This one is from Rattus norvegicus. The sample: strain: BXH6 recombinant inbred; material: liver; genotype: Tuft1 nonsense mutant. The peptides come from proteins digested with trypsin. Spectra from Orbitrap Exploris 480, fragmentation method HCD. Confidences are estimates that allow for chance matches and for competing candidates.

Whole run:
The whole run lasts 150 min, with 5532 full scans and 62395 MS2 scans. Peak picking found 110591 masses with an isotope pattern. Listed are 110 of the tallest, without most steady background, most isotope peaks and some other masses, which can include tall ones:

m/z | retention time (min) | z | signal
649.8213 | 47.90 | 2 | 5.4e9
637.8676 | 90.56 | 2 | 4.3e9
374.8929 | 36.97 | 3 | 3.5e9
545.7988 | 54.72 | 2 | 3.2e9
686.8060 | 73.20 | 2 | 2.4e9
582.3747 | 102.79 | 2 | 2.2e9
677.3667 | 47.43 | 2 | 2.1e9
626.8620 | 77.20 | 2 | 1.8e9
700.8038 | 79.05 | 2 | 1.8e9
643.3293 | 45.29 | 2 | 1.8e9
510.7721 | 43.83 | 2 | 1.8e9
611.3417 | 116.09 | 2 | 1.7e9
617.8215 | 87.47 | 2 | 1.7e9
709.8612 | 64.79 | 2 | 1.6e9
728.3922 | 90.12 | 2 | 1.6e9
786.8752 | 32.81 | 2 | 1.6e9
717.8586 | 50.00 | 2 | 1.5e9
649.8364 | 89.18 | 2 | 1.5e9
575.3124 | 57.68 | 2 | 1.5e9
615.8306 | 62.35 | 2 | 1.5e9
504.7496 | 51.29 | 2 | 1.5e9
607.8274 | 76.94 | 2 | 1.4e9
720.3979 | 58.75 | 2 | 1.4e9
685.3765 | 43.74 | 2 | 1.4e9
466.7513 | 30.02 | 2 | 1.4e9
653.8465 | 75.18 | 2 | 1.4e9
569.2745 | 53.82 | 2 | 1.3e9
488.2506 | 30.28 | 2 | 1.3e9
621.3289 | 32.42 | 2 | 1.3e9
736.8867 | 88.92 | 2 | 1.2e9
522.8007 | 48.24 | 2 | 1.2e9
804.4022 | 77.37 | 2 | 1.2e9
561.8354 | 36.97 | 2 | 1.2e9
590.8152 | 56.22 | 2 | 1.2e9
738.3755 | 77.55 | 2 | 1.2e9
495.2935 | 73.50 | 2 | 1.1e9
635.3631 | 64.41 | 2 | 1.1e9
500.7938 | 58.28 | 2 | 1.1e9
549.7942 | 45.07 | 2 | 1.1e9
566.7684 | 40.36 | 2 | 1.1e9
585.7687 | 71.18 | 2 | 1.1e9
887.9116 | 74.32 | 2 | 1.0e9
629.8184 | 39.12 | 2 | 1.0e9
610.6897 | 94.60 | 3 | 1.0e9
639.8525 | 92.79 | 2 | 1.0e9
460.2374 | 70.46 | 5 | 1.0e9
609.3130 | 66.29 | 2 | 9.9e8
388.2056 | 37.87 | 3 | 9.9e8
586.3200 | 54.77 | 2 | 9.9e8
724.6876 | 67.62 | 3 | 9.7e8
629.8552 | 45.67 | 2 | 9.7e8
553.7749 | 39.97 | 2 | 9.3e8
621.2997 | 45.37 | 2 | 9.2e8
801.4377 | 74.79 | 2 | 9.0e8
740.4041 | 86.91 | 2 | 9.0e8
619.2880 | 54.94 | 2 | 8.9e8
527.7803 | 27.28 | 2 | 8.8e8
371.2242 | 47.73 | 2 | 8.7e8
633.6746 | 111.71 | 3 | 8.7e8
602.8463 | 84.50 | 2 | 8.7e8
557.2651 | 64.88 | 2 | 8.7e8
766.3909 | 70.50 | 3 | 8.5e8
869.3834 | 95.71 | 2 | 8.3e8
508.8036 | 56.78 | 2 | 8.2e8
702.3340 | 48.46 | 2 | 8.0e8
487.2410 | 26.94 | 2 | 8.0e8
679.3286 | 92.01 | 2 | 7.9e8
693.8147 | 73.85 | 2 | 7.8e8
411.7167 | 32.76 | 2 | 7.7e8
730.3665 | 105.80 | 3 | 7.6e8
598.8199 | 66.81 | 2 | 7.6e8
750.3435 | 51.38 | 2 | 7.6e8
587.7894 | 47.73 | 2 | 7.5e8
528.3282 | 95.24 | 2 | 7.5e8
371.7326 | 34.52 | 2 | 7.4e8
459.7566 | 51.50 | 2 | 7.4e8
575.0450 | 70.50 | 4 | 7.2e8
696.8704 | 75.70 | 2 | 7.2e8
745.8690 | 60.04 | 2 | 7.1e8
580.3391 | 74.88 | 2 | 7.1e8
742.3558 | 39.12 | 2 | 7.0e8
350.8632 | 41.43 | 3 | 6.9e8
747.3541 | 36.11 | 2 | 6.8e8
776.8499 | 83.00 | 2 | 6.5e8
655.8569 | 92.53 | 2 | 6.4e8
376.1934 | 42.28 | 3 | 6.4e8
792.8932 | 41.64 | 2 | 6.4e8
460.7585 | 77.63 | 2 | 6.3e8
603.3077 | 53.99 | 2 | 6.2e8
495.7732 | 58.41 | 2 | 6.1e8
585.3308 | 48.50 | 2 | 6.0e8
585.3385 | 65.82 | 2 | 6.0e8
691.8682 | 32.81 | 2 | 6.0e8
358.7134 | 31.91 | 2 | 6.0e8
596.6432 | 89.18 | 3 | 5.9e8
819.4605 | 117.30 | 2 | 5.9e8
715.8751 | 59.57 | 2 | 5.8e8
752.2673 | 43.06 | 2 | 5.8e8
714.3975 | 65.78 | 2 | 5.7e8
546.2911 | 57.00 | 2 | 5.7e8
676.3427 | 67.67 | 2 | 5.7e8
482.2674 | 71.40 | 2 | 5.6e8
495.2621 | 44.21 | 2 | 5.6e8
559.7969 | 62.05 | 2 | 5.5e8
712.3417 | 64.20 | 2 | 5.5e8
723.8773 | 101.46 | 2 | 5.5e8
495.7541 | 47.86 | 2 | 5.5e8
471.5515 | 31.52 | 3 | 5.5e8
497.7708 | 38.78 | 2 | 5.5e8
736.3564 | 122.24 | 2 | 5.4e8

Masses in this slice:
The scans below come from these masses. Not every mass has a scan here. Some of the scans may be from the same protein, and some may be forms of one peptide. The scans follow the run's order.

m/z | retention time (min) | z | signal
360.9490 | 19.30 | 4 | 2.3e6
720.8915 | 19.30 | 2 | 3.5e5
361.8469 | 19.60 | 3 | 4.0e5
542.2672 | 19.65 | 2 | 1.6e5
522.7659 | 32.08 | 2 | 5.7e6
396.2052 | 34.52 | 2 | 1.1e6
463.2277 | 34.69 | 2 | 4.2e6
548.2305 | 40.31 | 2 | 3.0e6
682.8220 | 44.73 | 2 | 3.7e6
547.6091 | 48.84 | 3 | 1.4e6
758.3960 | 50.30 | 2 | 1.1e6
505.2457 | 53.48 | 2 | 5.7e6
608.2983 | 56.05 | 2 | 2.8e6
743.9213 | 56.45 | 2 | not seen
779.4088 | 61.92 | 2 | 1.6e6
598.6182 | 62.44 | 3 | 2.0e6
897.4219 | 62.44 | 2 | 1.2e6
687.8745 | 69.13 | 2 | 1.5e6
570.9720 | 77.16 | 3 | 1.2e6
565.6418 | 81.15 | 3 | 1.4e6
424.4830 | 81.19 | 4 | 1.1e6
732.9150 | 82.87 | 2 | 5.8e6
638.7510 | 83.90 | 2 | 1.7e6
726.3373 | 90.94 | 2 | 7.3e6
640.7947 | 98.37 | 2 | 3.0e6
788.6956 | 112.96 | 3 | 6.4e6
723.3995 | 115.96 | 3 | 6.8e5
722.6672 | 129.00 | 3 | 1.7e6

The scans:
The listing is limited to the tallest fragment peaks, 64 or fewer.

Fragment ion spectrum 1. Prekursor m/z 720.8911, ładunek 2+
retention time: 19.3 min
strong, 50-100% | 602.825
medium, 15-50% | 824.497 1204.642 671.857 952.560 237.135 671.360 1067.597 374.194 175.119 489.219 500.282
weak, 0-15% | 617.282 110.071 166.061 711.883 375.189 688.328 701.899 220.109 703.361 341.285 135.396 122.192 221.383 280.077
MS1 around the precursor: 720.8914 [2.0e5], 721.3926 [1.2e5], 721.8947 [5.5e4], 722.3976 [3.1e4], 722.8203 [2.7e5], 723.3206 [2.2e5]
Interpreted peaks:
602.825  y10++
824.497  y7
1204.642  y10
671.857  y11++ M+1
952.560  y8
237.135  b2
671.360  y11++
1067.597  y9
374.194  b3
175.119  y1
489.219  b4
500.282  y4
617.282  b5
110.071  Imm-H
711.883  prec-H2O++
Rank 1: VHHDQPVKPLDR
ID confidence: secure
From: glucuronosyltransferase (Ugt2a3, A6KU29)

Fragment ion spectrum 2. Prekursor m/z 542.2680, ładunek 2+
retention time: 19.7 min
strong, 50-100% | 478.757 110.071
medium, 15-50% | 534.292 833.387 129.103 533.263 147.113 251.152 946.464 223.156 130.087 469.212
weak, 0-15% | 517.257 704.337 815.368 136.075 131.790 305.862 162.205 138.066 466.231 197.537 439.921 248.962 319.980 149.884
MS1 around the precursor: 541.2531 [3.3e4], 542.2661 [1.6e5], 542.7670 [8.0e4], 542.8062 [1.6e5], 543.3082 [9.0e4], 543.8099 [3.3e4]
Interpreted peaks:
110.071  Imm-H
833.387  y7
129.103  y1-H2O
533.263  prec-H2O++
147.113  y1
251.152  b2
946.464  y8
223.156  a2
130.087  y1-NH3
469.212  b8++
517.257  b4
704.337  y6
815.368  y7-H2O
466.231  y4
Rank 1: HLEHTGFDK
ID confidence: secure
From: Iron-responsive element-binding protein 2 (Ireb2, Q62751)

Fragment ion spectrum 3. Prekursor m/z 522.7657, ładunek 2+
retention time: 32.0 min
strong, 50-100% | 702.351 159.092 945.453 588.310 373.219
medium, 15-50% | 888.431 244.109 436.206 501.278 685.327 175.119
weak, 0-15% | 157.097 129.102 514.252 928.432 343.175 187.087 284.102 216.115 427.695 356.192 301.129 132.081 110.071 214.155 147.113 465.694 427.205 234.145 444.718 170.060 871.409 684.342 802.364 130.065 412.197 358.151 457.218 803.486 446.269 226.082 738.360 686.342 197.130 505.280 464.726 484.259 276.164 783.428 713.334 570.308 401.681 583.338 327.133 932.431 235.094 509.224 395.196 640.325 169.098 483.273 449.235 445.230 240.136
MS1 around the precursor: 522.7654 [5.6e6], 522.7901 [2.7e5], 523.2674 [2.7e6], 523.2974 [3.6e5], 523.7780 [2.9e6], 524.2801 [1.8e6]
Interpreted peaks:
702.351  y6
159.092  Imm-W
945.453  y8
588.310  y5
373.219  y3
888.431  y7
244.109  int(GW)
436.206  y7-NH3++
501.278  y4
685.327  y6-NH3
175.119  y1
157.097  b2
129.102  a2
514.252  prec-NH3++
928.432  y8-NH3
343.175  b3
216.115  int(GW-CO)
356.192  y3-NH3
301.129  int(WN)
444.718  y7++
871.409  y7-NH3
684.342  y6-H2O
358.151  int(GWN)
457.218  b4
276.164  y2
Rank 1: VGWNSQPTR
ID confidence: secure
From: Isobutyryl-CoA dehydrogenase, mitochondrial (Acad8, A0A8I5ZQL5)

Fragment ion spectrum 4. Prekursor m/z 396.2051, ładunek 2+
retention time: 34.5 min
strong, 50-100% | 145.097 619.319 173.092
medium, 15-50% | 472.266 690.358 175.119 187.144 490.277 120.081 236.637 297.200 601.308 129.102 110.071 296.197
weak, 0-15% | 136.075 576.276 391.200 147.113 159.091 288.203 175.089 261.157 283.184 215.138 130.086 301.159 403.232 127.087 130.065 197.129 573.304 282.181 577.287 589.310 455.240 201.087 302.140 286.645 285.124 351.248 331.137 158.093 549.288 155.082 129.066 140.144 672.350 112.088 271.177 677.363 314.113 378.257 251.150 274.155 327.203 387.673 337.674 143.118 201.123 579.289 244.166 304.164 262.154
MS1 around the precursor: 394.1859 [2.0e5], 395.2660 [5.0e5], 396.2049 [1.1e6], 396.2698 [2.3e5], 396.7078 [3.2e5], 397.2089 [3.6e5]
Interpreted peaks: -
Rank 1: no reliable match

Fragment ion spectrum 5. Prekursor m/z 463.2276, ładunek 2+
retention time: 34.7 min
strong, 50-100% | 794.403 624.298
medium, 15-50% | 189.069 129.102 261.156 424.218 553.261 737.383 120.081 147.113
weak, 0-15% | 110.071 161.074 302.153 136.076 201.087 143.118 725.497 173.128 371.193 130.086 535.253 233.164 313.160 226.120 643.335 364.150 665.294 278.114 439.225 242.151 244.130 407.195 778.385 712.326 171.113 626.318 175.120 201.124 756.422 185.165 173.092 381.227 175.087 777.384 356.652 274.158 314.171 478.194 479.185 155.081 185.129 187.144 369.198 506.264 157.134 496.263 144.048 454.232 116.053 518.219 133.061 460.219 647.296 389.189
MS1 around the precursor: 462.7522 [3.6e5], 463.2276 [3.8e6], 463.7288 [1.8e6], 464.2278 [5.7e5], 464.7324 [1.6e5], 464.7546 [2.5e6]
Interpreted peaks:
794.403  y7
624.298  y5
189.069  b2
129.102  y1-H2O
261.156  y2
424.218  y3
553.261  y4
737.383  y6
147.113  y1
161.074  a2
302.153  b3
136.076  Imm-Y
201.087  int(AE)
143.118  int(GI-CO)
371.193  int(GIAE)
130.086  y1-NH3
535.253  y4-H2O
364.150  int(AEY)
665.294  b6
278.114  int(YN)
242.151  int(GIA)
244.130  y2-NH3
407.195  y3-NH3
171.113  int(GI)
173.092  int(AE-CO)
777.384  y7-NH3
274.158  a3
314.171  int(IAE)
478.194  int(AEYN)
185.129  int(IA)
369.198  y6++
157.134  int(IA-CO)
389.189  y7-NH3++
Rank 1: MGIAEYNK
ID confidence: secure
From: Isoleucine--tRNA ligase, cytoplasmic (Iars1, F1LS86)

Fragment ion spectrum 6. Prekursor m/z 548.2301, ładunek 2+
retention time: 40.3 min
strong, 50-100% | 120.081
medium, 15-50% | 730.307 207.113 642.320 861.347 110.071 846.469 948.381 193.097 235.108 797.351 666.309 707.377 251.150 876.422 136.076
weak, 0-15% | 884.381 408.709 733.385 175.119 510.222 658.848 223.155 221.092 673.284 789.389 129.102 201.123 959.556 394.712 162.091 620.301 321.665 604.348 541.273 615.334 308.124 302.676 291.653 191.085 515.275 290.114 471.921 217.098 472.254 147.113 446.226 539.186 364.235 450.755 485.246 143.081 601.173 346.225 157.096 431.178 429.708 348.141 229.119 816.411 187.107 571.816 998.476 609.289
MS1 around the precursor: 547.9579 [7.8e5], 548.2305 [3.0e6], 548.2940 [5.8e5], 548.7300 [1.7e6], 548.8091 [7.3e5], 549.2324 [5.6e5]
Interpreted peaks:
120.081  Imm-F
730.307  y6
207.113  a2
861.347  y7
948.381  y8
193.097  int(GY-CO)
235.108  b2
797.351  y7-CH4SO
666.309  y6-CH4SO
136.076  Imm-Y
884.381  y8-CH4SO
510.222  y4
221.092  int(GY)
673.284  y5
129.102  y1-H2O
308.124  int(GYS)
290.114  int(GYS-H2O)
217.098  b2-H2O
147.113  y1
446.226  y4-CH4SO
431.178  y7++
348.141  b3-H2O
609.289  y5-CH4SO
Rank 1: FSMGYSM[Oxidation]EK
ID confidence: secure
From: glucuronosyltransferase (Ugt2a3, A6KU29)

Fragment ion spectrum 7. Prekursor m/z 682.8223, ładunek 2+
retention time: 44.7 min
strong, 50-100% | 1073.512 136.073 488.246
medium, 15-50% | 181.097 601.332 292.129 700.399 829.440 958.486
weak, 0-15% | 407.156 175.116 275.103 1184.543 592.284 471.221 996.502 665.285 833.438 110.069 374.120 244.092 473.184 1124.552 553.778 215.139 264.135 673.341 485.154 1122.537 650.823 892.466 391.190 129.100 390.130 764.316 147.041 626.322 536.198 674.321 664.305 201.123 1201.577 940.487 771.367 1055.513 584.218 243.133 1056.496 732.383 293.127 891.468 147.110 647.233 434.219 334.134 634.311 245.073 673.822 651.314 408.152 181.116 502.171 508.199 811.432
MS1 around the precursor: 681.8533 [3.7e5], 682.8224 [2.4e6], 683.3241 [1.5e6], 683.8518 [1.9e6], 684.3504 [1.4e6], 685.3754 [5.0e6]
Interpreted peaks:
1073.512  y9
136.073  Imm-Y
488.246  y4
601.332  y5
292.129  b2
700.399  y6
829.440  y7
958.486  y8
407.156  b3
175.116  y1
275.103  b2-NH3
1184.543  y10-NH3
592.284  y10-H2O++
471.221  y4-NH3
374.120  int(DEE)
244.092  int(QD)
473.184  int(DEEV)
264.135  a2
391.190  y3
390.130  b3-NH3
764.316  b6
536.198  b4
674.321  prec-H2O++ M+1
1201.577  y10
1055.513  y9-H2O
1056.496  y9-NH3
647.233  b5-H2O
673.822  prec-H2O++
811.432  y7-H2O
Rank 1: YQDEEVLPSER
ID confidence: secure
From: Disks large homolog 1 (Dlg1, Q62696)

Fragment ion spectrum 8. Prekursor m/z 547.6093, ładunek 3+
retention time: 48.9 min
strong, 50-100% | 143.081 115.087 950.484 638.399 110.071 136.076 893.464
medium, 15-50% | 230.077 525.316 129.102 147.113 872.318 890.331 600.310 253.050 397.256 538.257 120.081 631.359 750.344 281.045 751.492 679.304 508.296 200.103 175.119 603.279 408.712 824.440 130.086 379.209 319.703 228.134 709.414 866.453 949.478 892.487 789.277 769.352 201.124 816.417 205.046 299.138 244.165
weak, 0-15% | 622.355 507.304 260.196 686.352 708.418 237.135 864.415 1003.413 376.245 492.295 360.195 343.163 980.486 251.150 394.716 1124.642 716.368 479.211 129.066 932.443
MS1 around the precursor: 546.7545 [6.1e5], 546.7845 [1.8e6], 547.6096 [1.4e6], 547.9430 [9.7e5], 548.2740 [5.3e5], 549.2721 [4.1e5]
Interpreted peaks:
638.399  y5
110.071  Imm-H
525.316  y4
129.102  y1-H2O
147.113  y1
872.318  b9-H2O
890.331  b9
253.050  a2
397.256  y3
631.359  y12++
281.045  b2
130.086  y1-NH3
379.209  int(IQH)
319.703  y5++
789.277  b8
622.355  y12-H2O++
507.304  y4-H2O
260.196  y2
1003.413  b10
376.245  y6++
492.295  int(LIQH)
1124.642  y11
Rank 1: C[Methylthio]MVHSAGGTLIQHLK
ID confidence: secure
From: Acetoacetyl-CoA synthetase (Aacs, Q9JMI1)

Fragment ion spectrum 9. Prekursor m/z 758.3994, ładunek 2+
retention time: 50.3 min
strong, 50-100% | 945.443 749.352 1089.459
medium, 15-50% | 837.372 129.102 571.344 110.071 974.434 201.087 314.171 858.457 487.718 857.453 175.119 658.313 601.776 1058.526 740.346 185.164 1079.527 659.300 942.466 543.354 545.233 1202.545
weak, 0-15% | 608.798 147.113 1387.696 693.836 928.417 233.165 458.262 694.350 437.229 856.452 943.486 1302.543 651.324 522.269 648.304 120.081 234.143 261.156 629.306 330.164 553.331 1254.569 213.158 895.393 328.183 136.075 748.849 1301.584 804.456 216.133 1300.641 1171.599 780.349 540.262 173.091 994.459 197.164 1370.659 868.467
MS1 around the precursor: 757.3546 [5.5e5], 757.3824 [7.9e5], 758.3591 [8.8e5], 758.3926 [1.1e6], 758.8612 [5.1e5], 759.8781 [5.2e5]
Interpreted peaks:
945.443  y8
129.102  y1-H2O
571.344  b5
1058.526  y9
147.113  y1
1387.696  y12
928.417  y8-NH3
458.262  b4
694.350  y12++
648.304  y5
261.156  y2
330.164  int(SEL)
553.331  b5-H2O
216.133  b2
1300.641  y11
1171.599  y10
1370.659  y12-NH3
868.467  b8
Rank 1: KSELLPAEWNSNK
ID confidence: secure
From: Proteasome inhibitor PI31 subunit (Psmf1, Q5XIU5)

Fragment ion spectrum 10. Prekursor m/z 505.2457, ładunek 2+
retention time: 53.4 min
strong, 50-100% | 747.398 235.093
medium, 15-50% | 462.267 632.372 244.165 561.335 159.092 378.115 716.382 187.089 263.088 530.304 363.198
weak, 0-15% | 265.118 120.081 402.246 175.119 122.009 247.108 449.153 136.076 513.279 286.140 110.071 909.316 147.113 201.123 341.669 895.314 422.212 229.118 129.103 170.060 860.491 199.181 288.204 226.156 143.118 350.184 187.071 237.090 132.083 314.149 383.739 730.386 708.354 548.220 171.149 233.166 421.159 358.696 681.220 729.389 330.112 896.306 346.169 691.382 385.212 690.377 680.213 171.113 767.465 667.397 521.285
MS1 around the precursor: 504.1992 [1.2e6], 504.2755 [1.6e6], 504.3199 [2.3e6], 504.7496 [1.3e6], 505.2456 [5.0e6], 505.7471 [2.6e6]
Interpreted peaks:
747.398  y7
235.093  a2
462.267  y4
632.372  y6
561.335  y5
378.115  b3
263.088  b2
363.198  y3
175.119  y1
122.009  a1
449.153  b4
286.140  int(DAV)
201.123  int(LD-CO)
229.118  int(LD)
860.491  y8
143.118  int(AV-CO)
187.071  int(DA)
548.220  b5
421.159  a4
729.389  y7-H2O
346.169  y3-NH3
171.113  int(AV)
Rank 1: C[Methylthio]LDAVVSTR
ID confidence: secure
From: Cullin-associated NEDD8-dissociated protein 1 (Cand1, P97536)

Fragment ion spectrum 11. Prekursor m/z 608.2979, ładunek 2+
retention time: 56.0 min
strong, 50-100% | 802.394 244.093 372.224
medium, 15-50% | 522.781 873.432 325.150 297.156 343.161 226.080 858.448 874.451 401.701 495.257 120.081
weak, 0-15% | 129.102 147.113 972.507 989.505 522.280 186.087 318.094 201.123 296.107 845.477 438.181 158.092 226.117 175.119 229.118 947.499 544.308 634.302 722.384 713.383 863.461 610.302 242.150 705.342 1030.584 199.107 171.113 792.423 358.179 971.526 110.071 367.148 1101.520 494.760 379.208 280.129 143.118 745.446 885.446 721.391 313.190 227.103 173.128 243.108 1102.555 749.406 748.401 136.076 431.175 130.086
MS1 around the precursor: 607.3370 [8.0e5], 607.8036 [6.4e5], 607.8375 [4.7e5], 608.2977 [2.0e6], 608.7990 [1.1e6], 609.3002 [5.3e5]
Interpreted peaks:
802.394  y7
244.093  b2
372.224  y3
873.432  y8
325.150  b3-H2O
343.161  b3
226.080  b2-H2O
401.701  y7++
129.102  y1-H2O
147.113  y1
972.507  y9
318.094  int(PAC[Methylthio])
226.117  int(PQ)
634.302  y5
705.342  y6
171.113  int(VA)
143.118  int(VA-CO)
431.175  int(PAC[Methylthio]L)
130.086  y1-NH3
Rank 1: ENVAPAC[Methylthio]LPQK
ID confidence: secure
From: Coagulation factor X (F10, Q63207)

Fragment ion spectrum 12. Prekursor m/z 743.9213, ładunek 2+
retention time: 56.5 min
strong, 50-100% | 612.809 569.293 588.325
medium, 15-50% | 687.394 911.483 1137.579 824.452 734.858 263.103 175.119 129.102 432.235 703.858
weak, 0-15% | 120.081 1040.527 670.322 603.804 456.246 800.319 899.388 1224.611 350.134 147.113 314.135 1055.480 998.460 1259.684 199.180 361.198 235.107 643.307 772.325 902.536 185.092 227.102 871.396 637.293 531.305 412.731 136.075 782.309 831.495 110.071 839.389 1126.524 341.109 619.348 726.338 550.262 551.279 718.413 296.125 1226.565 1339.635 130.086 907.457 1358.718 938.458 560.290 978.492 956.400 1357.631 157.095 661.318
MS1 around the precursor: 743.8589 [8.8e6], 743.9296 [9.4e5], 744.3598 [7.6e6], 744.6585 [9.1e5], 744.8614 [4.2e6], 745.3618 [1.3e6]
Interpreted peaks:
129.102  y1-H2O
147.113  y1
1259.684  y13
902.536  y10
831.495  y9
619.348  y7
718.413  y8
130.086  y1-NH3
Rank 1: KVEDLALVSGVGATK
ID confidence: probable
From: Endonuclease/exonuclease/phosphatase family domain-containing protein 1 (Eepd1, Q5XI74)
Probable second peptide in the scan: FDSPESHVGVAWR/2 at m/z 743.86, with y1 175.119, b2 263.103, b3 350.134, y2 361.198, y3 432.235, y4 531.305, y5 588.325, y6 687.394, b7 800.319, y7 824.452, b8 899.388, y8 911.483, y9 1040.527, b10 1055.480, b11 1126.524, y10 1137.579, y11 1224.611, y12 1339.635

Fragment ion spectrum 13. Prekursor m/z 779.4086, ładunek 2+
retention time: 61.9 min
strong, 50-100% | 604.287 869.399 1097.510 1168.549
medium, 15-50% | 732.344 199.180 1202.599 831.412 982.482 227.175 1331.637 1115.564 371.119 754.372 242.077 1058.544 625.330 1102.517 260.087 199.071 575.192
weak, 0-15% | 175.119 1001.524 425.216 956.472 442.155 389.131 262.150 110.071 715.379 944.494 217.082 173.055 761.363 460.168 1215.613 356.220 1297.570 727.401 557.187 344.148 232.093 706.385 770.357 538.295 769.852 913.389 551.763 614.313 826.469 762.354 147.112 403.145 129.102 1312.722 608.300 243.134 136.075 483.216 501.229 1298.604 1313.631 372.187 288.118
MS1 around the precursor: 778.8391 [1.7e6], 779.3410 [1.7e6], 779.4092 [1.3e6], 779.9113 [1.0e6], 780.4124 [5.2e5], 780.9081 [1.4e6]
Interpreted peaks:
604.287  y6
732.344  y7
199.180  a2
1202.599  y13
831.412  y8
227.175  b2
1331.637  y14
1115.564  y12
1058.544  y11
199.071  int(ES-H2O)
175.119  y1
1001.524  y10
944.494  y9
217.082  int(ES)
356.220  b3
727.401  b8
614.313  b7
826.469  b9
243.134  int(LE)
1313.631  y14-H2O
Rank 1: LLESGGGLVQPGGSMR
ID confidence: secure
From: RCG21092 (rCG_21092, A6KDI1)

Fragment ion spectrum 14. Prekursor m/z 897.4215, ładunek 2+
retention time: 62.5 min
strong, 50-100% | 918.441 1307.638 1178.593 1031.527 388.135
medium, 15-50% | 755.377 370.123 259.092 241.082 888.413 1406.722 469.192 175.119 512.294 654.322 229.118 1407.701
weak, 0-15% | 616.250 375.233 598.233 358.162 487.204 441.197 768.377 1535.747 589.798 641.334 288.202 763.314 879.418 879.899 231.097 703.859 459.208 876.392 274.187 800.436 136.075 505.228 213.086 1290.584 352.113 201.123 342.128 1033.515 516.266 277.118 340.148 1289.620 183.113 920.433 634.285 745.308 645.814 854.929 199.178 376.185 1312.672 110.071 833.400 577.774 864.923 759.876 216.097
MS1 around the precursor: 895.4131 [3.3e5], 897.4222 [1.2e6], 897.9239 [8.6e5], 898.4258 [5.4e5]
Interpreted peaks:
918.441  y7
1307.638  y10
1178.593  y9
1031.527  y8
388.135  b3
755.377  y6
370.123  b3-H2O
259.092  b2
241.082  b2-H2O
888.413  prec-H2O++
469.192  b4-H2O
175.119  y1
512.294  y4
654.322  y10++
229.118  int(EV)
616.250  b5
375.233  y3
598.233  b5-H2O
358.162  int(EEV)
487.204  b4
768.377  y12++
1535.747  y12
589.798  y9++
641.334  y5
763.314  b6
231.097  a2
703.859  y11++
459.208  a4
876.392  b7
274.187  y2
136.075  Imm-Y
505.228  int(EVEF)
201.123  int(TV)
516.266  y8++
277.118  int(EF)
340.148  int(EEV-H2O)
1289.620  y10-H2O
183.113  int(TV-H2O)
745.308  b6-H2O
645.814  y10-NH3++
376.185  int(VEF)
110.071  Imm-H
Rank 1: EEEVEFLYNEHTVR
ID confidence: secure
From: Isoleucine--tRNA ligase, cytoplasmic (Iars1, F1LS86)

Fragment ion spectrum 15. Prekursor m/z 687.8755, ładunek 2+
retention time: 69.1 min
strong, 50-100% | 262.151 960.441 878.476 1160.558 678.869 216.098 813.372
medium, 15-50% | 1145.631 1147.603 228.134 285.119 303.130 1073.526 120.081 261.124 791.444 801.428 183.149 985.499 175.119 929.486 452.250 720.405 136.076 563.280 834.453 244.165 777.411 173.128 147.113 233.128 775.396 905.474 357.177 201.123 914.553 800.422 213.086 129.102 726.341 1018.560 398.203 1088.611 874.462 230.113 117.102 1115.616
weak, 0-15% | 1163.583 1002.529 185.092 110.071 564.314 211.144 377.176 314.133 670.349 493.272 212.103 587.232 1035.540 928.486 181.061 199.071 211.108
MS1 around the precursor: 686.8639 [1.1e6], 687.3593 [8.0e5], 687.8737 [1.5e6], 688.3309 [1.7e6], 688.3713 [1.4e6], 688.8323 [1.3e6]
Interpreted peaks:
678.869  prec-H2O++
1147.603  y10
228.134  b2
120.081  Imm-F
985.499  b9-NH3
452.250  b4-H2O
244.165  y2
777.411  y7
147.113  y1
905.474  y8
357.177  b3
129.102  y1-H2O
1018.560  y9
1002.529  b9
211.108  b2-NH3
Rank 1: VQELQSLGFEPK
ID confidence: probable
From: RBR-type E3 ubiquitin transferase (Rnf31, E9PU29)
Probable second peptide in the scan: QTGPISATLVMTR/2 at m/z 687.87, with y1 175.119, b2 230.113, y6 720.405, y7 791.444, y8 878.476, y10 1088.611, y11 1145.631

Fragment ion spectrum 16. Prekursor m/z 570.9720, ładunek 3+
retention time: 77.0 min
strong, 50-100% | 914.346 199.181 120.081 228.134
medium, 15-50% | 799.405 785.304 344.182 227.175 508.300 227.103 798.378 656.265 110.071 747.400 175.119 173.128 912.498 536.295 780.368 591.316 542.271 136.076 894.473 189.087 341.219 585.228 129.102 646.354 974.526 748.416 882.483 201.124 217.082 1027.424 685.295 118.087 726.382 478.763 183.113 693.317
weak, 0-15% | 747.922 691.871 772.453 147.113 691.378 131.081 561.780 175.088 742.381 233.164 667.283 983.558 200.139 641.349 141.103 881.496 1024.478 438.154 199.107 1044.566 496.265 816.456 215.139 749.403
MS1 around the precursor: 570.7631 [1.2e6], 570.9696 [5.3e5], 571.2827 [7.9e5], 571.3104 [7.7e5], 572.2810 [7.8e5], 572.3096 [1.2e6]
Interpreted peaks:
508.300  y4
110.071  Imm-H
175.119  y1
591.316  y9++
136.076  Imm-Y
189.087  a2
217.082  b2
747.922  y12++
691.378  y11++
881.496  y7
1044.566  y8
Rank 1: DTLSIHYLM[Oxidation]LPHVR
ID confidence: secure
From: Isoleucine--tRNA ligase, cytoplasmic (Iars1, F1LS86)
Probable second peptide in the scan: LNLGTVGFYR/2 at m/z 570.31, with b2 228.134, b3 341.219, y4 542.271, y7 799.405, y8 912.498

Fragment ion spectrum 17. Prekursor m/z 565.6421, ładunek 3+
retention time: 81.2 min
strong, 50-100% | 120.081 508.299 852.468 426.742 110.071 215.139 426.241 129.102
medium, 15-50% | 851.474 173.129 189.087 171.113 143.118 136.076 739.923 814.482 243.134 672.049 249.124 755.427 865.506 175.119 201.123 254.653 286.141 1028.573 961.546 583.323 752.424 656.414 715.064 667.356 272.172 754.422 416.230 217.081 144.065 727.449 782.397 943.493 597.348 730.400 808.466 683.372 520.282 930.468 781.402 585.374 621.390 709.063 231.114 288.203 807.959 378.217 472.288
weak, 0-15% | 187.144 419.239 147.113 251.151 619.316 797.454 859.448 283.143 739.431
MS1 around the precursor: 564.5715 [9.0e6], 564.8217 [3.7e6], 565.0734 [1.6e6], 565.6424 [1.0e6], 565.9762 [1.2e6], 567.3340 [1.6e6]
Compared with scan 16, this peptide measures about 15.99 Da lighter. The peaks in common include that scan's b2, y1 and y4. Shifted by that mass, divided by the ion's charge: that scan's y7 to 865.506, y8 to 1028.573, y9++ to 583.323, y11++ to 683.372, y12++ to 739.923.
Interpreted peaks:
508.299  y4
110.071  Imm-H
189.087  a2
136.076  Imm-Y
739.923  y12++
865.506  y7
175.119  y1
254.653  y4++
1028.573  y8
583.323  y9++
752.424  y6
217.081  b2
943.493  b8
683.372  y11++
621.390  y5
Rank 1: DTLSIHYLMLPHVR
ID confidence: secure
From: Isoleucine--tRNA ligase, cytoplasmic (Iars1, F1LS86)

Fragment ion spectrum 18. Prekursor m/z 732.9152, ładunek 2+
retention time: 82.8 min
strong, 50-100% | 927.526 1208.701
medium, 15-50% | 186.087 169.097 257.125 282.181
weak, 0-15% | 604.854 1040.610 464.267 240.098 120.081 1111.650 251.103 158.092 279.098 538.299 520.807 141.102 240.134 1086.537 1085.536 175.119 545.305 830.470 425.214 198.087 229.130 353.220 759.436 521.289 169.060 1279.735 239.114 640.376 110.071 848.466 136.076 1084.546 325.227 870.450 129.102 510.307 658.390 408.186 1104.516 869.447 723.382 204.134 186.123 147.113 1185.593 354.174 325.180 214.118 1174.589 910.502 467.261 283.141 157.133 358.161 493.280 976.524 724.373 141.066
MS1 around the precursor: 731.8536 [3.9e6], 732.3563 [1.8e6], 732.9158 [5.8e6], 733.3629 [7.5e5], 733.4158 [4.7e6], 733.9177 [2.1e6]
Interpreted peaks:
927.526  y9
1208.701  y12
186.087  b2
169.097  int(AP)
257.125  b3
282.181  int(PAL)
604.854  y12++
1040.610  y10
464.267  y9++
240.098  b3-NH3
1111.650  y11
158.092  a2
538.299  b6
520.807  y10++
141.102  int(AP-CO)
240.134  int(AAP)
175.119  y1
545.305  y5
830.470  y8
425.214  b5
229.130  a3
353.220  int(APAL)
759.436  y7
169.060  b2-NH3
1279.735  y13
239.114  b3-H2O
640.376  y13++
510.307  a6
658.390  y6
408.186  b5-NH3
354.174  b4
910.502  y9-NH3
Rank 1: NAAPALPATLGALER
ID confidence: secure
From: procollagen galactosyltransferase (Colgalt1, A6K9X0)

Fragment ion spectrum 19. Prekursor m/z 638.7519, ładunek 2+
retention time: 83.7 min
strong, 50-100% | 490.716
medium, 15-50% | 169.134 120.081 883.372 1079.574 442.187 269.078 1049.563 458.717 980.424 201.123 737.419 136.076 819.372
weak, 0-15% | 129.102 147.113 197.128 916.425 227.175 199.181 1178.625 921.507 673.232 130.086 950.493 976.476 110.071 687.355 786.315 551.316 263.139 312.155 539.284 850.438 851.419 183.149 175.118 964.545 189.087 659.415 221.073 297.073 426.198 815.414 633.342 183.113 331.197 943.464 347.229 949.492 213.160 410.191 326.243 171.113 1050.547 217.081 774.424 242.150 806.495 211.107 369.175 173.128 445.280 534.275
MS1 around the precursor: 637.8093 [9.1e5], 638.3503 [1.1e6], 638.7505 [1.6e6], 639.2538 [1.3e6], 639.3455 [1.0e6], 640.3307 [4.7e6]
Interpreted peaks:
490.716  y8++
120.081  Imm-F
883.372  y7
442.187  y7++
269.078  a2
458.717  y8-CH4SO++
980.424  y8
819.372  y7-CH4SO
129.102  y1-H2O
147.113  y1
916.425  y8-CH4SO
673.232  y5
130.086  y1-NH3
786.315  y6
297.073  b2
410.191  y7-CH4SO++
Rank 1: FC[Methylthio]PPLC[Methylthio]TM[Oxidation]EK
ID confidence: secure
From: Isobutyryl-CoA dehydrogenase, mitochondrial (Acad8, A0A8I5ZQL5)

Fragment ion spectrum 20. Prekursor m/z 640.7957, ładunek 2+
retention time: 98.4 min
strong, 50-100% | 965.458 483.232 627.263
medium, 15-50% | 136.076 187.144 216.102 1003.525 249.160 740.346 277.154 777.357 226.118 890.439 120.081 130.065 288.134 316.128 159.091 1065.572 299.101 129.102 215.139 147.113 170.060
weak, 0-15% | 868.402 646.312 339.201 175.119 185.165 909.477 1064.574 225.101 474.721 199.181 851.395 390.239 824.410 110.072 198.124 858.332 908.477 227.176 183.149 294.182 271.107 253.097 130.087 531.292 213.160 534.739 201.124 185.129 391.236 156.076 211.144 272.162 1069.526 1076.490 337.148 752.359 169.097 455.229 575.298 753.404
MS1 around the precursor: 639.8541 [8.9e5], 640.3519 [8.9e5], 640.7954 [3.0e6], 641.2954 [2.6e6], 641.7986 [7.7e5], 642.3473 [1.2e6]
Interpreted peaks:
965.458  y8
483.232  y8++
627.263  y5
740.346  y6
277.154  y2-NH3
226.118  int(PQ)
120.081  Imm-F
288.134  a2
316.128  b2
159.091  Imm-W
129.102  y1-H2O
147.113  y1
868.402  y7
339.201  int(PQL)
474.721  y8-NH3++
198.124  int(PQ-CO)
183.149  int(LP-CO)
294.182  y2
130.087  y1-NH3
211.144  int(LP)
1076.490  y9-H2O
Rank 1: WEPQLPSC[Methylthio]FK
ID confidence: secure
From: Complement component receptor 1-like protein (Cr1l, Q63135)
Probable second peptide in the scan: YLLLMDLQDR/2 at m/z 640.34, with y1 175.119, b3 390.239, y5 646.312, y6 777.357, y7 890.439, y8 1003.525

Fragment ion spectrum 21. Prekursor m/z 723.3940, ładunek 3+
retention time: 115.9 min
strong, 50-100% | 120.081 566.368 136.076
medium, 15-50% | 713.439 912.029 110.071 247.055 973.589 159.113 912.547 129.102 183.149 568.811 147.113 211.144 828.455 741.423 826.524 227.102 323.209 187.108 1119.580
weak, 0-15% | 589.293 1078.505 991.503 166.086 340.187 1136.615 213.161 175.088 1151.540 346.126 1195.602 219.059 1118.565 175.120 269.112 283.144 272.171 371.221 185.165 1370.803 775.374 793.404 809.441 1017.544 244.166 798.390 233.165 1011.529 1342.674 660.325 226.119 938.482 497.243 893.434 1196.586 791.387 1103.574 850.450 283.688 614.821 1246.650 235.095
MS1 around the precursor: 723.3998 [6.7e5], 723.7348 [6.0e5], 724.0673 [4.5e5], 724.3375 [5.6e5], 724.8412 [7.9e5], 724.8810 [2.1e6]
Interpreted peaks:
120.081  Imm-F
566.368  y5
713.439  y6
912.029  y17++
247.055  b2
973.589  y8
159.113  int(SV-CO)
129.102  y1-H2O
147.113  y1
826.524  y7
227.102  int(PE)
323.209  int(PPK)
187.108  int(SV)
1078.505  b11-H2O
340.187  int(PEL)
346.126  b3
1195.602  b12
219.059  a2
1370.803  y13
244.166  y2
798.390  b7
1011.529  b19++
1342.674  b13
283.688  y5++
Rank 1: C[Methylthio]PVPELLGGPSVFIFPPKPK
ID confidence: probable
From: Ig gamma-2B chain C region (Igh-1a, P20761)

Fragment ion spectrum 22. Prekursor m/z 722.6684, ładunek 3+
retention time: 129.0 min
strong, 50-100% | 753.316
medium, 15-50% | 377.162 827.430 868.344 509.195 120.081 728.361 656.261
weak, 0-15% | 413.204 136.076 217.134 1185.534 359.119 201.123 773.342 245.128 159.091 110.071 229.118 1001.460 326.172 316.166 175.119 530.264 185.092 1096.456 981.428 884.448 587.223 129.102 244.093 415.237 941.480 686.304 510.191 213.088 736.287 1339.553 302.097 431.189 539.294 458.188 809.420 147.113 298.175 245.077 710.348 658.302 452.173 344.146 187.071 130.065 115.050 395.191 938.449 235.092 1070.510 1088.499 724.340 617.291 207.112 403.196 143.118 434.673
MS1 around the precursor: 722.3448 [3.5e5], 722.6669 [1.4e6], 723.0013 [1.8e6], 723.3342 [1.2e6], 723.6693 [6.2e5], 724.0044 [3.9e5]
Interpreted peaks:
753.316  y6
377.162  y6++
827.430  b8
868.344  y7
509.195  y4
120.081  Imm-F
728.361  b7
656.261  y5
413.204  b4
217.134  int(PF-CO)
1185.534  b12
359.119  int(GGED)
201.123  int(LS)
245.128  int(PF)
229.118  int(DL)
326.172  b3
316.166  int(PFA)
175.119  y1
185.092  a2
1096.456  y9
981.428  y8
884.448  b9
244.093  int(GGE)
415.237  int(PFAV)
941.480  b10
213.088  b2
736.287  y6-NH3
1339.553  y12
302.097  int(GED)
809.420  b8-H2O
298.175  a3
245.077  int(ED)
710.348  b7-H2O
452.173  y3
344.146  int(DLD)
187.071  int(GE)
115.050  int(GG)
395.191  b4-H2O
1070.510  b11
403.196  int(SPFA)
434.673  y7++
Rank 1: DPLSPFAVGGEDLDPFGC[Methylthio]QR
ID confidence: probable
From: Proteasome inhibitor PI31 subunit (Psmf1, Q5XIU5)

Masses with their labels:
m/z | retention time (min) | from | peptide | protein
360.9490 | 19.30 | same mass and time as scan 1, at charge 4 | VHHDQPVKPLDR | Ugt2a3
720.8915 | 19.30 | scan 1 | VHHDQPVKPLDR | Ugt2a3
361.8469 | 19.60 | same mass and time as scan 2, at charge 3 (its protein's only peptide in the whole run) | HLEHTGFDK | Ireb2 (rests on one peptide)
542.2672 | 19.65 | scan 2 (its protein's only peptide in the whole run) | HLEHTGFDK | Ireb2 (rests on one peptide)
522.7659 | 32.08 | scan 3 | VGWNSQPTR | Acad8
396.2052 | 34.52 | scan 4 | unassigned | -
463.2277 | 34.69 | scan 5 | MGIAEYNK | Iars1
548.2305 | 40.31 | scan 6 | FSMGYSM[Oxidation]EK | Ugt2a3
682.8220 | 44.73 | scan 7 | YQDEEVLPSER | Dlg1
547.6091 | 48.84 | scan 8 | C[Methylthio]MVHSAGGTLIQHLK | Aacs
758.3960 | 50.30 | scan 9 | KSELLPAEWNSNK | Psmf1
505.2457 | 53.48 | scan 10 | C[Methylthio]LDAVVSTR | Cand1
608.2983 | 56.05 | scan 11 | ENVAPAC[Methylthio]LPQK | F10
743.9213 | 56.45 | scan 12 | KVEDLALVSGVGATK | Eepd1
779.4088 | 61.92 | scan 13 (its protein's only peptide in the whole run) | LLESGGGLVQPGGSMR | RCG21092 (A6KDI1) (rests on one peptide)
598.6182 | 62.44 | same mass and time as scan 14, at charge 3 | EEEVEFLYNEHTVR | Iars1
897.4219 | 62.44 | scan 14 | EEEVEFLYNEHTVR | Iars1
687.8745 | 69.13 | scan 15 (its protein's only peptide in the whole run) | VQELQSLGFEPK | Rnf31 (rests on one peptide)
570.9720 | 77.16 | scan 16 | DTLSIHYLM[Oxidation]LPHVR | Iars1
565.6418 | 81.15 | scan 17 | DTLSIHYLMLPHVR | Iars1
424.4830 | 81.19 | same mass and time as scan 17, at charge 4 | DTLSIHYLMLPHVR | Iars1
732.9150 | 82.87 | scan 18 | NAAPALPATLGALER | Colgalt1
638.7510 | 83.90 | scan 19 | FC[Methylthio]PPLC[Methylthio]TM[Oxidation]EK | Acad8
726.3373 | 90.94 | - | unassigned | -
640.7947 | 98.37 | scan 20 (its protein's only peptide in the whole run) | WEPQLPSC[Methylthio]FK | Cr1l (rests on one peptide)
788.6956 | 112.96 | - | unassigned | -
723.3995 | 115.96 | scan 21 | C[Methylthio]PVPELLGGPSVFIFPPKPK | Igh-1a
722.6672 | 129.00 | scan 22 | DPLSPFAVGGEDLDPFGC[Methylthio]QR | Psmf1

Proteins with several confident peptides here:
- Scans 1 and 6: 2 peptides of glucuronosyltransferase (Ugt2a3, A6KU29). These scans cover residues 181-189 and 455-466 of its 541 residues.
- Scans 3 and 19: 2 peptides of Isobutyryl-CoA dehydrogenase, mitochondrial (Acad8, A0A8I5ZQL5). These scans cover residues 143-152 and 234-242 of its 413 residues.
- Scans 5, 14, 16 and 17: 3 peptides of Isoleucine--tRNA ligase, cytoplasmic (Iars1, F1LS86). These scans cover residues 111-118, 673-686 and 797-810 of its 1262 residues.
- Scans 9 and 22: 2 peptides of Proteasome inhibitor PI31 subunit (Psmf1, Q5XIU5). These scans cover residues 50-62 and 186-205 of its 271 residues.